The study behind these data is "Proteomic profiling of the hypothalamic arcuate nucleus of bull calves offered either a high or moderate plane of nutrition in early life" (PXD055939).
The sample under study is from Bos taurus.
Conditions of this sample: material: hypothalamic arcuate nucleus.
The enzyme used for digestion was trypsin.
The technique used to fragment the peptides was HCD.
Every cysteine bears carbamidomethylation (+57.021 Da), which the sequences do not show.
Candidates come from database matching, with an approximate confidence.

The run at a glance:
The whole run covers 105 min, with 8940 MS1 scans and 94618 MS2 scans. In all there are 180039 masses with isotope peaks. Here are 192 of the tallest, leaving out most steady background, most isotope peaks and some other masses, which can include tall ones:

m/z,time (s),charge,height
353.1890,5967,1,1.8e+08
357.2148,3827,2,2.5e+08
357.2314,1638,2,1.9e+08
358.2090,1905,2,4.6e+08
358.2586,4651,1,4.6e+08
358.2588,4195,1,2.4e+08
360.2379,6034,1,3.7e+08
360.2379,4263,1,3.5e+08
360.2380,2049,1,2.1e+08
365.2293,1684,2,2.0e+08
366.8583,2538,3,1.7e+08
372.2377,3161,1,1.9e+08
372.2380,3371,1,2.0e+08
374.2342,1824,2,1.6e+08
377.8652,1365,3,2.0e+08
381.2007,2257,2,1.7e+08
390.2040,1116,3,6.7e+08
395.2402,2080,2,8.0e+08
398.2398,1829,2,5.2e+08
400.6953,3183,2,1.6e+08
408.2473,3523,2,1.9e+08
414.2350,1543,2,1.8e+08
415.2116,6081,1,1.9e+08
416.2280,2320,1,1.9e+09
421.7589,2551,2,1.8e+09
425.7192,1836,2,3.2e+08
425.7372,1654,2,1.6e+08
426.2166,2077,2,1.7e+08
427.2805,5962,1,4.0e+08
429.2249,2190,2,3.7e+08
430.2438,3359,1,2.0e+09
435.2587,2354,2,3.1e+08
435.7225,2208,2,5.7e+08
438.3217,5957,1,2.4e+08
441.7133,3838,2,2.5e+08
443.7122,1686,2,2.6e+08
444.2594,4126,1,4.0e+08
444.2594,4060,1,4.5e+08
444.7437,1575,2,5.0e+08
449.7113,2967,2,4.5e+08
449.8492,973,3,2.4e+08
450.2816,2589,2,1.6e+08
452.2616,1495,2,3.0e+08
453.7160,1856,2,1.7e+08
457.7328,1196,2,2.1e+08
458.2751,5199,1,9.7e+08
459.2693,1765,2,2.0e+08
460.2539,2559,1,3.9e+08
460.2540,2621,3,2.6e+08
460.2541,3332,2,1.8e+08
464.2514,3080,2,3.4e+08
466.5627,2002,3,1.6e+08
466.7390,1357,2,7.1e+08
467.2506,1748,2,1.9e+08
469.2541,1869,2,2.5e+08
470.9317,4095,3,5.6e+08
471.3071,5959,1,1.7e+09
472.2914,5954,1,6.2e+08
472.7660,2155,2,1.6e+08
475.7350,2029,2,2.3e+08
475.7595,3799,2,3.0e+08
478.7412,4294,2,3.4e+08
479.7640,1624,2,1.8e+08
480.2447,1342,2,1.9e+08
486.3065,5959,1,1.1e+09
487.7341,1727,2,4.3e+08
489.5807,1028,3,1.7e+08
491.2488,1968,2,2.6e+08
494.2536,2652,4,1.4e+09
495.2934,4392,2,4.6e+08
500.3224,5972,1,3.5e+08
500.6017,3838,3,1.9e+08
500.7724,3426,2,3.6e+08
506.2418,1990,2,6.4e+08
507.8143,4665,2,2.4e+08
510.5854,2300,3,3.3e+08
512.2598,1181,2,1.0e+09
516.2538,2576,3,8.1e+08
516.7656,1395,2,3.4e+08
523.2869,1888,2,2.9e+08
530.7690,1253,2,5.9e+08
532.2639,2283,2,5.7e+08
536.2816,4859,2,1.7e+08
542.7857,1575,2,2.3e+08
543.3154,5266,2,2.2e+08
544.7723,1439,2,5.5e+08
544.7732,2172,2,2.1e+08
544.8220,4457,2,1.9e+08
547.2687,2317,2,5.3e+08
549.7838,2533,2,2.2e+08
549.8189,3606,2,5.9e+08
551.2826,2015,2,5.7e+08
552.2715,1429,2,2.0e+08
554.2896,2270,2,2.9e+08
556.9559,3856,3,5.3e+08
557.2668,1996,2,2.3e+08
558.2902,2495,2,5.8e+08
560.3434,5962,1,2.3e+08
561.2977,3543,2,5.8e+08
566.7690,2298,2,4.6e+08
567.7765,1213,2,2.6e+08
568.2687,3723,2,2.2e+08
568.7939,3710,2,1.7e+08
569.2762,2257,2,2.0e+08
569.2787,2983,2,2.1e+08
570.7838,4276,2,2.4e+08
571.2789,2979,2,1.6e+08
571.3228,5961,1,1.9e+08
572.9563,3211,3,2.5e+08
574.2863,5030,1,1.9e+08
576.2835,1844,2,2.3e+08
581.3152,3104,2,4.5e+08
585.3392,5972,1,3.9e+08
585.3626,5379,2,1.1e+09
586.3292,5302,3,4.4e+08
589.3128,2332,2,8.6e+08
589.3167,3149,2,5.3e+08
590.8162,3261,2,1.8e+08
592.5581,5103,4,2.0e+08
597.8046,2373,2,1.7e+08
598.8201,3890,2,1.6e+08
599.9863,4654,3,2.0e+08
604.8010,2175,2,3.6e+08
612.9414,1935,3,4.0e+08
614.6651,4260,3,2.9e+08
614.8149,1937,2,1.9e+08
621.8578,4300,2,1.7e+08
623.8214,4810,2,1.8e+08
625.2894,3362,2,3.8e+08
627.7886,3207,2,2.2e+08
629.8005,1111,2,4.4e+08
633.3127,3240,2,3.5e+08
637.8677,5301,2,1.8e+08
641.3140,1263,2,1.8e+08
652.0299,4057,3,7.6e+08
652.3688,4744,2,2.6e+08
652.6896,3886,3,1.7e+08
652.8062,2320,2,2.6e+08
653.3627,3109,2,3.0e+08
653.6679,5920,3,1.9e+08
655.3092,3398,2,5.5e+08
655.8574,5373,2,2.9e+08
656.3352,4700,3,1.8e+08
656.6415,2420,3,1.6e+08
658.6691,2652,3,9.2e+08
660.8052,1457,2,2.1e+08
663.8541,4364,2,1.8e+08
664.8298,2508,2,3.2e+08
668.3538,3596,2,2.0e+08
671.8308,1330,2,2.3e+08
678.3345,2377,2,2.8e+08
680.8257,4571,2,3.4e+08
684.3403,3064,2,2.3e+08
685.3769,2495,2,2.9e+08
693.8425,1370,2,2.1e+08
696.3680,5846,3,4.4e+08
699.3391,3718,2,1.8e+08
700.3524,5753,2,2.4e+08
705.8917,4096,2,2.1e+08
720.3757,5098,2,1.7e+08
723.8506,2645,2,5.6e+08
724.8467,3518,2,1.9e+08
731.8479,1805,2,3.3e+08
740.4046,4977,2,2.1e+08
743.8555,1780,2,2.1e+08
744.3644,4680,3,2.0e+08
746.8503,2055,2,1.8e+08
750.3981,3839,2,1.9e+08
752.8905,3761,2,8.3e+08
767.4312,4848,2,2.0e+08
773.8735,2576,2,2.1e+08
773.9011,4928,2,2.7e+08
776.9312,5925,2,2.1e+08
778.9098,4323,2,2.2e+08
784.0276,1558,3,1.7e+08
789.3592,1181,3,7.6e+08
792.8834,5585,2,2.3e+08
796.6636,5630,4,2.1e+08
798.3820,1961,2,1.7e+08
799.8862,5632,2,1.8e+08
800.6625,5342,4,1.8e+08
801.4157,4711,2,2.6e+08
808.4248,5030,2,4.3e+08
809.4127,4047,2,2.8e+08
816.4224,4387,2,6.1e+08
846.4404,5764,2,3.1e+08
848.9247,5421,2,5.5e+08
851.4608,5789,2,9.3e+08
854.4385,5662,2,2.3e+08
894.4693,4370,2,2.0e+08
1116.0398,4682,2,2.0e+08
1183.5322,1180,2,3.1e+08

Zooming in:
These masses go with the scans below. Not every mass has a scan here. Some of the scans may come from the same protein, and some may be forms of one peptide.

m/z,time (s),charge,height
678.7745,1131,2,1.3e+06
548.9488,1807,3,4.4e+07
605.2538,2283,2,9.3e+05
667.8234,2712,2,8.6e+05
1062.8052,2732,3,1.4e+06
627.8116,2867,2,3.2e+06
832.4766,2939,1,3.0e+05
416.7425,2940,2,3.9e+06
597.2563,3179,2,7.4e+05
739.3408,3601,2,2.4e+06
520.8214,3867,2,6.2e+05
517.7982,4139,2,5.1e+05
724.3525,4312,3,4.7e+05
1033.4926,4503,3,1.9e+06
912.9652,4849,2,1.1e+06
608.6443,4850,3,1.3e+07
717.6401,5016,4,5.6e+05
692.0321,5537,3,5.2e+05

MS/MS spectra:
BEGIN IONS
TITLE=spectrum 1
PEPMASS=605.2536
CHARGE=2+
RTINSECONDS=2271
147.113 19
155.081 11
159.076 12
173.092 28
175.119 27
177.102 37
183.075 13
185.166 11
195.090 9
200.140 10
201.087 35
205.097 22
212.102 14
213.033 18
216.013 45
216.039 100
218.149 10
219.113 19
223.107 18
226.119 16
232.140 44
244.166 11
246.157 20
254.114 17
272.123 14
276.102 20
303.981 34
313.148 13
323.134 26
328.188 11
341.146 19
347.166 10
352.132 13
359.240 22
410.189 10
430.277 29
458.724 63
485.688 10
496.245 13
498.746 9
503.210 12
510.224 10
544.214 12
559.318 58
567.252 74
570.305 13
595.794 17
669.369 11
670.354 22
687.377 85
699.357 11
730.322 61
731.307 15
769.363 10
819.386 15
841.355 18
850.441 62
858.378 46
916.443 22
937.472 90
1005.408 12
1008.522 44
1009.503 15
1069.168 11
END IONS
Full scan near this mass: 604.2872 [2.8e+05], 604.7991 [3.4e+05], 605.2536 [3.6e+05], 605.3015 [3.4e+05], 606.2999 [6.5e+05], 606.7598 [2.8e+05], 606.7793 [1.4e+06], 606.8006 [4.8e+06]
Peptide: GFM(ox)QYGYDGR
Probability: 0.99
Fragment annotation: y1 175.119; y2 232.140; y3 347.166; y4 510.224; y5 567.252; y6 730.322; y7 858.378; y8 1005.408; y8++ 503.210; b2 205.097; b3 352.132; y7-NH3 841.355; a2 177.102
Probably co-isolated: EAASYQEALAR (2+), giving b2 201.087; y2 246.157; b3 272.123; y3 359.240; y4 430.277; y5 559.318; y6 687.377; y7 850.441; y8 937.472

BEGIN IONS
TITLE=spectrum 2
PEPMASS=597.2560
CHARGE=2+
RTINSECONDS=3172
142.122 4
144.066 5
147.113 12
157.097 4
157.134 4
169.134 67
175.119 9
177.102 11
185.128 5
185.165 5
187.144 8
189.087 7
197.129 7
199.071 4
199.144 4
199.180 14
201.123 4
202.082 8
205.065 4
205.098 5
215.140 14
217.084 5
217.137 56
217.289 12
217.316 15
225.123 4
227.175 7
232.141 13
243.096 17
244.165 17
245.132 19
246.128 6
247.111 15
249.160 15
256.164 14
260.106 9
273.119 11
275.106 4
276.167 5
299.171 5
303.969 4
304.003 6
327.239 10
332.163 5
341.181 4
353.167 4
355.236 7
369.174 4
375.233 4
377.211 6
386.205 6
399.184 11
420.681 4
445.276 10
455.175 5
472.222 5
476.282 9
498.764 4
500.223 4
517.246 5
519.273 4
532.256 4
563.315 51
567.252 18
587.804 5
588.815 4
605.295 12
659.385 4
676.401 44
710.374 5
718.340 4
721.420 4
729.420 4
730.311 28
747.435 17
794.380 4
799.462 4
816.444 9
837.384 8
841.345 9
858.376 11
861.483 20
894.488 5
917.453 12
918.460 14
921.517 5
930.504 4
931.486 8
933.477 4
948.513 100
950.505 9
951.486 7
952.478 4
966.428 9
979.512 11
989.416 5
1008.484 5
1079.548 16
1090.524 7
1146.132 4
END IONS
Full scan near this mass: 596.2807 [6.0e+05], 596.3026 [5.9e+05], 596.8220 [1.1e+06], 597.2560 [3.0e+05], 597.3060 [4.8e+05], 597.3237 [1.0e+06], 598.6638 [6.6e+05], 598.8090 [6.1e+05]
Relative to scan 1, this peptide measures about 16.00 Da lighter. Shared peaks include scan 1's b2, y1, y2, y5, y6 and y7. Moved by the same mass: scan 1's y8 to 989.416.
Peptide: GFMQYGYDGR
Probability: 0.90
Fragment annotation: y1 175.119; y2 232.141; y5 567.252; y6 730.311; y7 858.376; y8 989.416; b2 205.098; y7-NH3 841.345; y7-H2O++ 420.681; a2 177.102
Probably co-isolated: LMSNALSTVTR (2+), giving b2 245.132; y2 276.167; b3 332.163; y3 375.233; y4 476.282; b5 517.246; y5 563.315; y6 676.401; y7 747.435; y8 861.483; y9 948.513; y10 1079.548

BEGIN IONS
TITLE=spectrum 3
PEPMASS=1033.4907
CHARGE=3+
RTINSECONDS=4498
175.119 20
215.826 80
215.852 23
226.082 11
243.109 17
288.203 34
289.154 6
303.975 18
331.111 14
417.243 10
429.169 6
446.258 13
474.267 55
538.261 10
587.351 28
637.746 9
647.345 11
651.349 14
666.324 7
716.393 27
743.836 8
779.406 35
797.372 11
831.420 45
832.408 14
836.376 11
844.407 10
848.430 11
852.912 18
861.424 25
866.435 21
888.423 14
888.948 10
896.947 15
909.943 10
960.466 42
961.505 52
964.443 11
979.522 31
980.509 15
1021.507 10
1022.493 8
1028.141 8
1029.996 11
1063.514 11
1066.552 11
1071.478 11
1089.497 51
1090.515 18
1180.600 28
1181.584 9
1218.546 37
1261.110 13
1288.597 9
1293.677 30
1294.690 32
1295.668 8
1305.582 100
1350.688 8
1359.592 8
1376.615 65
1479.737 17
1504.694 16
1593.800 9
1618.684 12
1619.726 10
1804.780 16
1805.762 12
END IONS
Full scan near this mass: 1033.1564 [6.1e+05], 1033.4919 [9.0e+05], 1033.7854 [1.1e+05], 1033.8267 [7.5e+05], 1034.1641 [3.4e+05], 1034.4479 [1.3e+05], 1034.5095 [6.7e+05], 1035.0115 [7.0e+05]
Peptide: IAESHLQSISNLGENQASEEEDELGELR as its M+1 isotope
Probability: 0.99
Fragment annotation: y1 175.119; y2 288.203; y3 417.243; y4 474.267; y5 587.351; y6 716.393; y7 831.420; y8 960.466; y9 1089.497; y10 1218.546; y11 1305.582; y12 1376.615; y13 1504.694; y16 1804.780; b5 538.261; b6 651.349; b7 779.406; b8 866.435; b9 979.522; b10 1066.552; b11 1180.600; b12 1293.677; b12++ 647.345; b13 1350.688; b14 1479.737; b15 1593.800; b16++ 861.424; b17++ 896.947; y12-NH3 1359.592; y13-H2O++ 743.836; b8-H2O 848.430; b9-H2O 961.505; b16-NH3++ 852.912; b17-NH3++ 888.423; int NQ 243.109; b12 13C 1294.690

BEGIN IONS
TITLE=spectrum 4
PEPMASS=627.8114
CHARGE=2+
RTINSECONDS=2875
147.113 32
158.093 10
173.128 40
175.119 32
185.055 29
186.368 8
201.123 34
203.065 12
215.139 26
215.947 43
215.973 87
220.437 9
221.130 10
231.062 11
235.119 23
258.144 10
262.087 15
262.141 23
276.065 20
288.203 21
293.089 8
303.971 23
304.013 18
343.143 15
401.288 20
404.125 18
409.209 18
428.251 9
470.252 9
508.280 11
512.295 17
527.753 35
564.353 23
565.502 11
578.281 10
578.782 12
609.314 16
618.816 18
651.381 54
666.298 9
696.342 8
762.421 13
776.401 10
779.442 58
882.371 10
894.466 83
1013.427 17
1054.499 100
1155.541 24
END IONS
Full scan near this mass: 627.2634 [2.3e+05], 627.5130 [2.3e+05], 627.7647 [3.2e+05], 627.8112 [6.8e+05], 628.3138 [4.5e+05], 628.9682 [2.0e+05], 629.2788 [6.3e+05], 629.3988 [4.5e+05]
Peptide: VTCDQSYLLR
Probability: 0.99
Fragment annotation: y1 175.119; y2 288.203; y3 401.288; y4 564.353; y5 651.381; y6 779.442; y7 894.466; y8 1054.499; y8++ 527.753; y9 1155.541; y9++ 578.281; b2 201.123; y1-NH3 158.093; y6-NH3 762.421; b3-H2O 343.143; a2 173.128; int TC 262.087; int CD 276.065; int CDQ 404.125; y9++ 13C 578.782

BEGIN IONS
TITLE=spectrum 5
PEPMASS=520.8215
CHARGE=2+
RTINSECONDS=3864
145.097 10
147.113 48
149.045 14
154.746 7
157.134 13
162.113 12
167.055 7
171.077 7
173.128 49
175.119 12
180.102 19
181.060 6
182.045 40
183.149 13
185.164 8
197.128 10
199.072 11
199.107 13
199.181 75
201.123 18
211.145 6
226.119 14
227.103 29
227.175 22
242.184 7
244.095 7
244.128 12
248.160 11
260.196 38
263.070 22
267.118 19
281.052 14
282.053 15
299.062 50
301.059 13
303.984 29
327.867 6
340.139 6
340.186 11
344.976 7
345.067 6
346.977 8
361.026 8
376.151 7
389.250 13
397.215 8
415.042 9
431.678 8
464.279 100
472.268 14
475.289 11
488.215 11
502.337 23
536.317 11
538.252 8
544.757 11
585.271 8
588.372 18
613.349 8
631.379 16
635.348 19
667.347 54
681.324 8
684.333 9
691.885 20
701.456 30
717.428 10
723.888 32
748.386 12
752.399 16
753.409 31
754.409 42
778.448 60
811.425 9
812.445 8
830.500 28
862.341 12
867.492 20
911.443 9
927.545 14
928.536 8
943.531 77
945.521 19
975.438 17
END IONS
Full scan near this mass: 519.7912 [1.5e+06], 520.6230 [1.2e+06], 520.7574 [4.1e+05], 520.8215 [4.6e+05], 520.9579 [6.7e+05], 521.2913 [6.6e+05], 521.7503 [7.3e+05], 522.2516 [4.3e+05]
Peptide: LPEILVQTK
Probability: 0.99
Fragment annotation: y1 147.113; y2 248.160; y4 475.289; y5 588.372; y6 701.456; y7 830.500; y8 927.545; y8++ 464.279; b2 211.145; b3 340.186; a2 183.149
Probably co-isolated: DM(ox)FEILTR (2+), giving y1 175.119; b2 263.070; y3 389.250; y4 502.337; y5 631.379; y6 778.448

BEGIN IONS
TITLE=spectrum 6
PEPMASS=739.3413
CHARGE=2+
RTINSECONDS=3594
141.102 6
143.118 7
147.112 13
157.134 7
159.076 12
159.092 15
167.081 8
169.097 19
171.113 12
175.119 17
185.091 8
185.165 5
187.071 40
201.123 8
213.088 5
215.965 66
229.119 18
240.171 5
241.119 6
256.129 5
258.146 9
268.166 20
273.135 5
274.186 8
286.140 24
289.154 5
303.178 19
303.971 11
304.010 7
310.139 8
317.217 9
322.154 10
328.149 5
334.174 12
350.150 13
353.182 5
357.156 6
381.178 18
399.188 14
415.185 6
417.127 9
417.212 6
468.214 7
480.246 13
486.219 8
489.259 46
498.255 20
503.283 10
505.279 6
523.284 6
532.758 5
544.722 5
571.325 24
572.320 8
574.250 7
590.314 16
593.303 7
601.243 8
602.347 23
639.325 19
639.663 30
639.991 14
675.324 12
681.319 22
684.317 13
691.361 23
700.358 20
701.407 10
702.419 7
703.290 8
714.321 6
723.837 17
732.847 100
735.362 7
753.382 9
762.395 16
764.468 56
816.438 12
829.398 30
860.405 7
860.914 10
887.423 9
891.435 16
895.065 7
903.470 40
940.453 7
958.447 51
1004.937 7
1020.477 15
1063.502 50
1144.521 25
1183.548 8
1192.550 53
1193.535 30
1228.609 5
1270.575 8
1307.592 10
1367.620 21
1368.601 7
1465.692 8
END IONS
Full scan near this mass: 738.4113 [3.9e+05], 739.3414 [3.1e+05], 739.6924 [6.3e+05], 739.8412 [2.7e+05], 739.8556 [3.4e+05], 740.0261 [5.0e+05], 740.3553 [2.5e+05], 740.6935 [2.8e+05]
Peptide: DAVECSDVIWQR
Probability: 0.99
Fragment annotation: y1 175.119; y2 303.178; y3 489.259; y4 602.347; y5 701.407; y6 816.438; y7 903.470; y8 1063.502; y9 1192.550; b2 187.071; b3 286.140; b4 415.185; a2 159.076; a3 258.146; imm. W 159.092

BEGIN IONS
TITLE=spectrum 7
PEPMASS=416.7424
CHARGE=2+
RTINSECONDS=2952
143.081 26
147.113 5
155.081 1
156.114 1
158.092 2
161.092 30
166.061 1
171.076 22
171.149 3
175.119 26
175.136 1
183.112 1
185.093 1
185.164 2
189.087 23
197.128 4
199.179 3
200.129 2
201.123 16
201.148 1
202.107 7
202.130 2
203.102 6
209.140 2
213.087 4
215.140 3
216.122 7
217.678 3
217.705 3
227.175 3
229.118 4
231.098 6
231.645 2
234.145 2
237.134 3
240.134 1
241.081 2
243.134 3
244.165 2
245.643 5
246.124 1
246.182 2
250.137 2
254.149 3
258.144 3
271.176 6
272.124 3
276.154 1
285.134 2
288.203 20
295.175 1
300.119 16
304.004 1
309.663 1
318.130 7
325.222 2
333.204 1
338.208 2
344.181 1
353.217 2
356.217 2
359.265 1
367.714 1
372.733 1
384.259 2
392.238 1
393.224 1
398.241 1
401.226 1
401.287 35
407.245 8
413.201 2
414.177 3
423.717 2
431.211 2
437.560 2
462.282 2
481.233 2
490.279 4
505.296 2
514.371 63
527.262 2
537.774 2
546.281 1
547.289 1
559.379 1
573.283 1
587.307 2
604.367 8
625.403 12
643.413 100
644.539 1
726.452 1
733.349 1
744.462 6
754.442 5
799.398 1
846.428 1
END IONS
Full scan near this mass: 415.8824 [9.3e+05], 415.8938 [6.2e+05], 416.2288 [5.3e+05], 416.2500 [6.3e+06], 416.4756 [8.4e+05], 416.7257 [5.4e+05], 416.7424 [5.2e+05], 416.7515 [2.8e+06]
Peptide: DLVASLSK
Probability: 0.90
Fragment annotation: y1 147.113; y2 234.145; y5 505.296; y6 604.367; b2 229.118; a2 201.123

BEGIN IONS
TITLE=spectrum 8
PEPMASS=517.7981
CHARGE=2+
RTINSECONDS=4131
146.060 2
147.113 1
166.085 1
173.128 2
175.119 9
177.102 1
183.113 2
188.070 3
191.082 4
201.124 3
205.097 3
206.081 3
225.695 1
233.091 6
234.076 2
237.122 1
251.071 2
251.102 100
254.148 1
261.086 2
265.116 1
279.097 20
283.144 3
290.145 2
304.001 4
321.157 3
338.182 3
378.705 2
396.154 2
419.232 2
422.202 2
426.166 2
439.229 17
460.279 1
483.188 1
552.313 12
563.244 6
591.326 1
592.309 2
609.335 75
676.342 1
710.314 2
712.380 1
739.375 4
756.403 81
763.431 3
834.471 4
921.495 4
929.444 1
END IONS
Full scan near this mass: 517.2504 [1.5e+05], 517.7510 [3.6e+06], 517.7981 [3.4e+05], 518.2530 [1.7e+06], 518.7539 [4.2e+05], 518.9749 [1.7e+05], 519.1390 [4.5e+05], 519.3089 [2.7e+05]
Peptide: LSAGFVEALK
Probability: 0.90
Fragment annotation: y1 147.113; y4 460.279; y7 763.431; y8 834.471; y9 921.495; b2 201.124; b2-H2O 183.113; b3-H2O 254.148; a2 173.128
Probably co-isolated: DYFGLTYR (2+), giving y1 175.119; b2 279.097; y2 338.182; b3 426.166; y3 439.229; b4 483.188; y4 552.313; y5 609.335; y6 756.403

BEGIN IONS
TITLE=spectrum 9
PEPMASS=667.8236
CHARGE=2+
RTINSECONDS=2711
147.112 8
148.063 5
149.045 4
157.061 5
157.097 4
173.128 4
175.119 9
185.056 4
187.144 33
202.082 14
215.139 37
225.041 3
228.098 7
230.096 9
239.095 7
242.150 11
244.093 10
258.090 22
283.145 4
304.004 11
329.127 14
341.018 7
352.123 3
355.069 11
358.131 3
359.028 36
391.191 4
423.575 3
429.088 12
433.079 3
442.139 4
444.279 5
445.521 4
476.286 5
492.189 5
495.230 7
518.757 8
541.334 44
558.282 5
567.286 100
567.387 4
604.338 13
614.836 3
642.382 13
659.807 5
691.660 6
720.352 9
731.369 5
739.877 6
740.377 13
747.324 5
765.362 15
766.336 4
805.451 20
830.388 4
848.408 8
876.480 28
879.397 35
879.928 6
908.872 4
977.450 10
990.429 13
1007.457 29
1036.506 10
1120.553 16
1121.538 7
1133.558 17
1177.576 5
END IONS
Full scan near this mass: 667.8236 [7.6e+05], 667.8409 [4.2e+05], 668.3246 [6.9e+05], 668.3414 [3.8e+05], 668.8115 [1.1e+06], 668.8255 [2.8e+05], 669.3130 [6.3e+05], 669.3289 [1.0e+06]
Peptide: SNPCAYTPPSLK
Probability: 0.99
Fragment annotation: y1 147.112; y4 444.279; y5 541.334; y6 642.382; y7 805.451; y8 876.480; y9 1036.506; y9++ 518.757; y10 1133.558; y10++ 567.286; b2 202.082; y10-H2O++ 558.282; b2-NH3 185.056; b4-NH3 442.139; int PCA 329.127; int PCAY 492.189

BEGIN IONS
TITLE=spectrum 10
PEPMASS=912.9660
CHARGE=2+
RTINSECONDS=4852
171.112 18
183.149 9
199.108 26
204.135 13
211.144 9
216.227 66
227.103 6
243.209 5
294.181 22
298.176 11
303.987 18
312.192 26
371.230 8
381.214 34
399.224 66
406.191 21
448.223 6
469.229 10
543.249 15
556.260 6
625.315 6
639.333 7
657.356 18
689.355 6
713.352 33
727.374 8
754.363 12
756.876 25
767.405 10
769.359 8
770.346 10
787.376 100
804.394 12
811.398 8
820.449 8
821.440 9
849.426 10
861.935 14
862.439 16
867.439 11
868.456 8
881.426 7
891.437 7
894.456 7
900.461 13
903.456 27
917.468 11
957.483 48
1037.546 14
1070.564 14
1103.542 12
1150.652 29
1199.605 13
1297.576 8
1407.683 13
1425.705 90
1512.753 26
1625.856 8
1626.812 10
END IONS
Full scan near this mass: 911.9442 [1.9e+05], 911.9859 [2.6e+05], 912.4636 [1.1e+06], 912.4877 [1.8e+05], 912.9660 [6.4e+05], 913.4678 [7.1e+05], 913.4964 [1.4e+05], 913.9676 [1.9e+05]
Peptide: TPLSPEELGLPFHSDGK as its M+1 isotope
Probability: 0.99
Fragment annotation: y2 204.135; y4 406.191; y5 543.249; y7 787.376; y8 900.461; y9 957.483; y10 1070.564; y11 1199.605; y13 1425.705; y13++ 713.352; y14 1512.753; y14++ 756.876; y16++ 861.935; b2 199.108; b3 312.192; b4 399.224; b6 625.315; b7 754.363; b8 867.439; b10 1037.546; y7-H2O 769.359; y7-NH3 770.346; y13-H2O 1407.683; y15-H2O++ 804.394; b3-H2O 294.181; b4-H2O 381.214; b8-H2O 849.426; a2 171.112; a4 371.230; precursor-H2O++ 903.456; int PL-CO 183.149; int PL 211.144; int PE 227.103; int PLS 298.176; int PEEL 469.229; int PEELGL 639.333; y16++ 13C 862.439

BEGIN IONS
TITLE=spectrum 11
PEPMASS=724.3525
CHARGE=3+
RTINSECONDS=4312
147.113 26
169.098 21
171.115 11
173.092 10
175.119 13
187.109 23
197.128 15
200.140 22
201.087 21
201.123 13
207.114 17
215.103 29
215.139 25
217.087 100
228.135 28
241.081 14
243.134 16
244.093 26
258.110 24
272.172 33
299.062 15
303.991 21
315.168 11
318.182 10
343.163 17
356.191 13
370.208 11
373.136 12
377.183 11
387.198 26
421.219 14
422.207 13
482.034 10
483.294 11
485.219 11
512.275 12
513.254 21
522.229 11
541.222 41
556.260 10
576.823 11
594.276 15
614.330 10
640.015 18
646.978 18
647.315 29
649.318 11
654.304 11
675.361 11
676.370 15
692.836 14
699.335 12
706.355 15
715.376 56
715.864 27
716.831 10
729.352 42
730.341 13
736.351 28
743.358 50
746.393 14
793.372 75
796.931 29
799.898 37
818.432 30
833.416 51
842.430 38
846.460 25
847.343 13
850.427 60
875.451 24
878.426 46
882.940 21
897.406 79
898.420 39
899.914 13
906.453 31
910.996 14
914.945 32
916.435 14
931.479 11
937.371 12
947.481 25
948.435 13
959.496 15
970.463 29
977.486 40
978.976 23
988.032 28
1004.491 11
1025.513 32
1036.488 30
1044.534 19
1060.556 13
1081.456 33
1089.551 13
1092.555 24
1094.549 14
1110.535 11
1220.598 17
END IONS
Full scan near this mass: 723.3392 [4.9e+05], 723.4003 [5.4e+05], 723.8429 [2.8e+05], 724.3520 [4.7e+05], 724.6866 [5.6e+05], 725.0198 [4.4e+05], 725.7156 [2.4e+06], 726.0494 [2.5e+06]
Peptide: VDQETLTEMVKPSIDYM(ox)R
Probability: 0.99
Fragment annotation: y1 175.119; y3 485.219; y7 897.406; y8 1025.513; y8++ 513.254; y11++ 692.836; y12++ 743.358; y13++ 799.898; y14++ 850.427; y15++ 914.945; y16++ 978.976; y17++ 1036.488; b2 215.103; b3 343.163; b8 916.435; y3-CH4SO 421.219; y7-CH4SO 833.416; y16-NH3++ 970.463; y17-CH4SO++ 1004.491; b8-H2O 898.420; a2 187.109; a3 315.168; int DQE 373.136
Probably co-isolated: SFCSM(ox)AGPNLIAIGSSESAQK (3+), giving y1 147.113; y6 649.318; y7 736.351; y8 793.372; y9 906.453; y10 977.486

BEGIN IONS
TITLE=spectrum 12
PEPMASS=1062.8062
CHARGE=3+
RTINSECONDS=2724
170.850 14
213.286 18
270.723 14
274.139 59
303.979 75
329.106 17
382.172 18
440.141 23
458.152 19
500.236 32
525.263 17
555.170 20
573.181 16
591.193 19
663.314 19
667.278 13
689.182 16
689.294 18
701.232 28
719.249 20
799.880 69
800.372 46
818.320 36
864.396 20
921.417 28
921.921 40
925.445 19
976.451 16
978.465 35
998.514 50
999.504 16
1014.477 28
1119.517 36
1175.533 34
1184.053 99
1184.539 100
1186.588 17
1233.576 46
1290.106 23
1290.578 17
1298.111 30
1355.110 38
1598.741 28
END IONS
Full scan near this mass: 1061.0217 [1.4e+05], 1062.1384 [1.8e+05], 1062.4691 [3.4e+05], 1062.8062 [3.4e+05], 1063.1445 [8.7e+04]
Peptide: DGSSEDQVEDPALNEPGEEPQRPAHPEPGT as its M+2 isotope
Probability: 0.90
Fragment annotation: y3 274.139; y5 500.236; y11 1186.588; y15 1598.741; y15++ 799.880; y16++ 864.396; y17++ 921.417; y21++ 1119.517; y22++ 1184.053; y23++ 1233.576; y25++ 1355.110; b6 591.193; b7 719.249; b8 818.320; y22-NH3++ 1175.533; b4-H2O 329.106; b5-H2O 458.152; b6-H2O 573.181; b7-H2O 701.232; int PALNE 525.263; y17++ 13C 921.921

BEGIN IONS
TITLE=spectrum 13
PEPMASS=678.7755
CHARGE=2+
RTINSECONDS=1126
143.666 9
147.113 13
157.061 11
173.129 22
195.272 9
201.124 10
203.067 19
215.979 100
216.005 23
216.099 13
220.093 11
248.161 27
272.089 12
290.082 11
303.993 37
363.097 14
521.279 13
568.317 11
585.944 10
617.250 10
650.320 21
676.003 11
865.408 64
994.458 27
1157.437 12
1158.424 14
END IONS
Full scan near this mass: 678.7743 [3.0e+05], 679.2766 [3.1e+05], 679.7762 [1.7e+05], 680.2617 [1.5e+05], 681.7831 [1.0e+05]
Peptide: SDCESQECITK
Probability: 0.99
Fragment annotation: y1 147.113; y2 248.161; y4 521.279; y5 650.320; y7 865.408; y8 994.458; b2 203.067; b3 363.097

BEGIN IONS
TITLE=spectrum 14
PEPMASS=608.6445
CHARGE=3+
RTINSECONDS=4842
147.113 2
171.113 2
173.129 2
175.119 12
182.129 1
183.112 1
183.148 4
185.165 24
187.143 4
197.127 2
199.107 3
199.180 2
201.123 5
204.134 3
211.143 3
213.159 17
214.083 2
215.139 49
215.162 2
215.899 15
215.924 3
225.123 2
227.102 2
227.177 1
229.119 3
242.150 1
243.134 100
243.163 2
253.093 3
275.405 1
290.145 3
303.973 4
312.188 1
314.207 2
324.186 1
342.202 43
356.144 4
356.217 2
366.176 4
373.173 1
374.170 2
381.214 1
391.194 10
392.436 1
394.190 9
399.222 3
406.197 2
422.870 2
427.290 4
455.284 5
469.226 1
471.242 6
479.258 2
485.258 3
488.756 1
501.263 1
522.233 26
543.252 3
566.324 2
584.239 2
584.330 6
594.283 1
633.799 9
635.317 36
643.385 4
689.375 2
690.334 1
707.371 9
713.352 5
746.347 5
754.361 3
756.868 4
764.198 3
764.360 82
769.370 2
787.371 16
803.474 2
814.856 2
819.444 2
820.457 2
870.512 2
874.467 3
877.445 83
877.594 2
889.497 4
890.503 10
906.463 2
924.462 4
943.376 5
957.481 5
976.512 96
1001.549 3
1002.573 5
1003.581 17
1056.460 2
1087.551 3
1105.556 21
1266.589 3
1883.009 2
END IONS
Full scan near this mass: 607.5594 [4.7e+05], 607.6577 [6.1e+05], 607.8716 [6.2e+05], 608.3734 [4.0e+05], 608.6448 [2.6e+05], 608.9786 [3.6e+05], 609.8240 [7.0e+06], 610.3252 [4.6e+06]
Peptide: TPLSPEELGLPFHSDGK
Probability: 0.90
Fragment annotation: y1 147.113; y2 204.134; y4 406.197; y5 543.252; y7 787.371; y7++ 394.190; y9 957.481; y13++ 713.352; y14++ 756.868; b2 199.107; b3 312.188; b4 399.222; b7 754.361; b9 924.462; y7-H2O 769.370; b4-H2O 381.214; b9-H2O 906.463; a2 171.113

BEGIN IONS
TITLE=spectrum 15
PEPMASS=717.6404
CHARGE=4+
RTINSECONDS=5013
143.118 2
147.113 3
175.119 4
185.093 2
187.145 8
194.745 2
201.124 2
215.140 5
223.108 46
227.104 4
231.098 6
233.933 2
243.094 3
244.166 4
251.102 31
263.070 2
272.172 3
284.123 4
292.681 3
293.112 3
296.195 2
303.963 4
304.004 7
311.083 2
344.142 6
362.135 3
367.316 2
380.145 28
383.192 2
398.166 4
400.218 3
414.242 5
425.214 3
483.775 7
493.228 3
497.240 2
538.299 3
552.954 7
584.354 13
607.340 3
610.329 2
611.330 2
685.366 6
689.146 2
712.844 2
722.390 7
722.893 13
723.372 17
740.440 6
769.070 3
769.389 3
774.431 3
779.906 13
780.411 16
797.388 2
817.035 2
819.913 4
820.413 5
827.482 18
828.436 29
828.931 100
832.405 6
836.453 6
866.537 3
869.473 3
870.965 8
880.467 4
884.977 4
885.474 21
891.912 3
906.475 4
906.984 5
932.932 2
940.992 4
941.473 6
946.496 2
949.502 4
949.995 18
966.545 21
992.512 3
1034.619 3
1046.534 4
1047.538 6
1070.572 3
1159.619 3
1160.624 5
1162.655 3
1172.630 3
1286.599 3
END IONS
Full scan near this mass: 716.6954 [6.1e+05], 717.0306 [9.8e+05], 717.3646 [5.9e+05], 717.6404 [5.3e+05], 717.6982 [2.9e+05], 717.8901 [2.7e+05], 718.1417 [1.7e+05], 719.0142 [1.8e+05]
Peptide: NLTHFGVVHGPSAQLLSAAPEGVPLAQR as its M+1 isotope
Probability: 0.90
Fragment annotation: y1 175.119; y5 584.354; y5++ 292.681; y7 740.440; y8 869.473; y9 966.545; y9++ 483.775; y26+++ 880.467; b7 769.389; b11 1159.619; b14++ 723.372; b15++ 779.906; b16++ 836.453; y9-NH3 949.502; b17-H2O++ 870.965; b18-H2O++ 906.475; b18-NH3++ 906.984; b15++ 13C 780.411; b11 13C 1160.624

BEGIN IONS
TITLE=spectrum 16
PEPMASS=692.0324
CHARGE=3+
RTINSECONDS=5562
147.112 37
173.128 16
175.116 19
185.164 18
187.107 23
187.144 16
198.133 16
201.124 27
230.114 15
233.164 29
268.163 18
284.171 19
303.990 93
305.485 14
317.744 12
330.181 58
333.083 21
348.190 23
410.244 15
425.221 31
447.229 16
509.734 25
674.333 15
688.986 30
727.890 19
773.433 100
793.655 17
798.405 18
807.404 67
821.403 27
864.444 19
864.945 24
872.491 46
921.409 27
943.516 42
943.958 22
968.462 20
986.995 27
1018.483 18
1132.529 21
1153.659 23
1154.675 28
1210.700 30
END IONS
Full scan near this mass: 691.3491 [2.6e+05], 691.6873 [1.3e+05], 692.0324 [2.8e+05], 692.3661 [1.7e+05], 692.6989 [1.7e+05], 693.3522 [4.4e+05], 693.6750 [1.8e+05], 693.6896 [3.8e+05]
Peptide: VTFLCGDAGPLAVGAVVYHK
Probability: 0.99
Fragment annotation: y1 147.112; y2 284.171; y3 447.229; y7 773.433; y8 872.491; y11 1153.659; y12 1210.700; y16++ 807.404; b2 201.124; b3 348.190; b9 921.409; b10 1018.483; y16-H2O++ 798.405; b3-H2O 330.181; a2 173.128; int GPL 268.163; int CGD 333.083

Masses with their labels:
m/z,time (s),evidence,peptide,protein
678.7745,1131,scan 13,SDCESQECITK,LANCL2
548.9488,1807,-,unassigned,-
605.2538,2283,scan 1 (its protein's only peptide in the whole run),GFM(ox)QYGYDGR,"BOLA class I histocompatibility antigen, alpha chain BL3-6 (P13752) (rests on one peptide)"
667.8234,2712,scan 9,SNPCAYTPPSLK,PPP1R1B
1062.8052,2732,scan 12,DGSSEDQVEDPALNEPGEEPQRPAHPEPGT as its M+2 isotope,PPP1R1B
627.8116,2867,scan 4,VTCDQSYLLR,LANCL2
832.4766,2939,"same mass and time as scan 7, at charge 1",DLVASLSK,B4GALT4
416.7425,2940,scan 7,DLVASLSK,B4GALT4
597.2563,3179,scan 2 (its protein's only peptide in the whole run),GFMQYGYDGR,"BOLA class I histocompatibility antigen, alpha chain BL3-6 (P13752) (rests on one peptide)"
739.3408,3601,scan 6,DAVECSDVIWQR,LANCL2
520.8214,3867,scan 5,LPEILVQTK,LDHD
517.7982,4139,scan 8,LSAGFVEALK,LDHD
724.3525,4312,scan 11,VDQETLTEMVKPSIDYM(ox)R,LANCL2
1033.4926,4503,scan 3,IAESHLQSISNLGENQASEEEDELGELR as its M+1 isotope,PPP1R1B
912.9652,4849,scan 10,TPLSPEELGLPFHSDGK as its M+1 isotope,LANCL2
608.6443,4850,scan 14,TPLSPEELGLPFHSDGK,LANCL2
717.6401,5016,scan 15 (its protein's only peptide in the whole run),NLTHFGVVHGPSAQLLSAAPEGVPLAQR as its M+1 isotope,WDR54 (rests on one peptide)
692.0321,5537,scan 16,VTFLCGDAGPLAVGAVVYHK,LANCL2

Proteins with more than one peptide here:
- Scans 3, 9 and 12: 3 peptides of Protein phosphatase 1 regulatory subunit 1B (PPP1R1B, P07516). These scans cover residues 69-80, 85-112 and 173-202 of its 202 residues.
- Scans 4, 6, 10, 11, 13, 14 and 16: 6 peptides of LanC-like protein 2 (LANCL2, A0AAF6DMH4). These scans cover residues 47-63, 114-123, 140-159, 162-172, 275-292 and 341-352 of its 451 residues.
- Scans 5 and 8: 2 peptides of Probable D-lactate dehydrogenase, mitochondrial (LDHD, A0AAA9SMC1). These scans cover residues 27-36 and 375-383 of its 510 residues.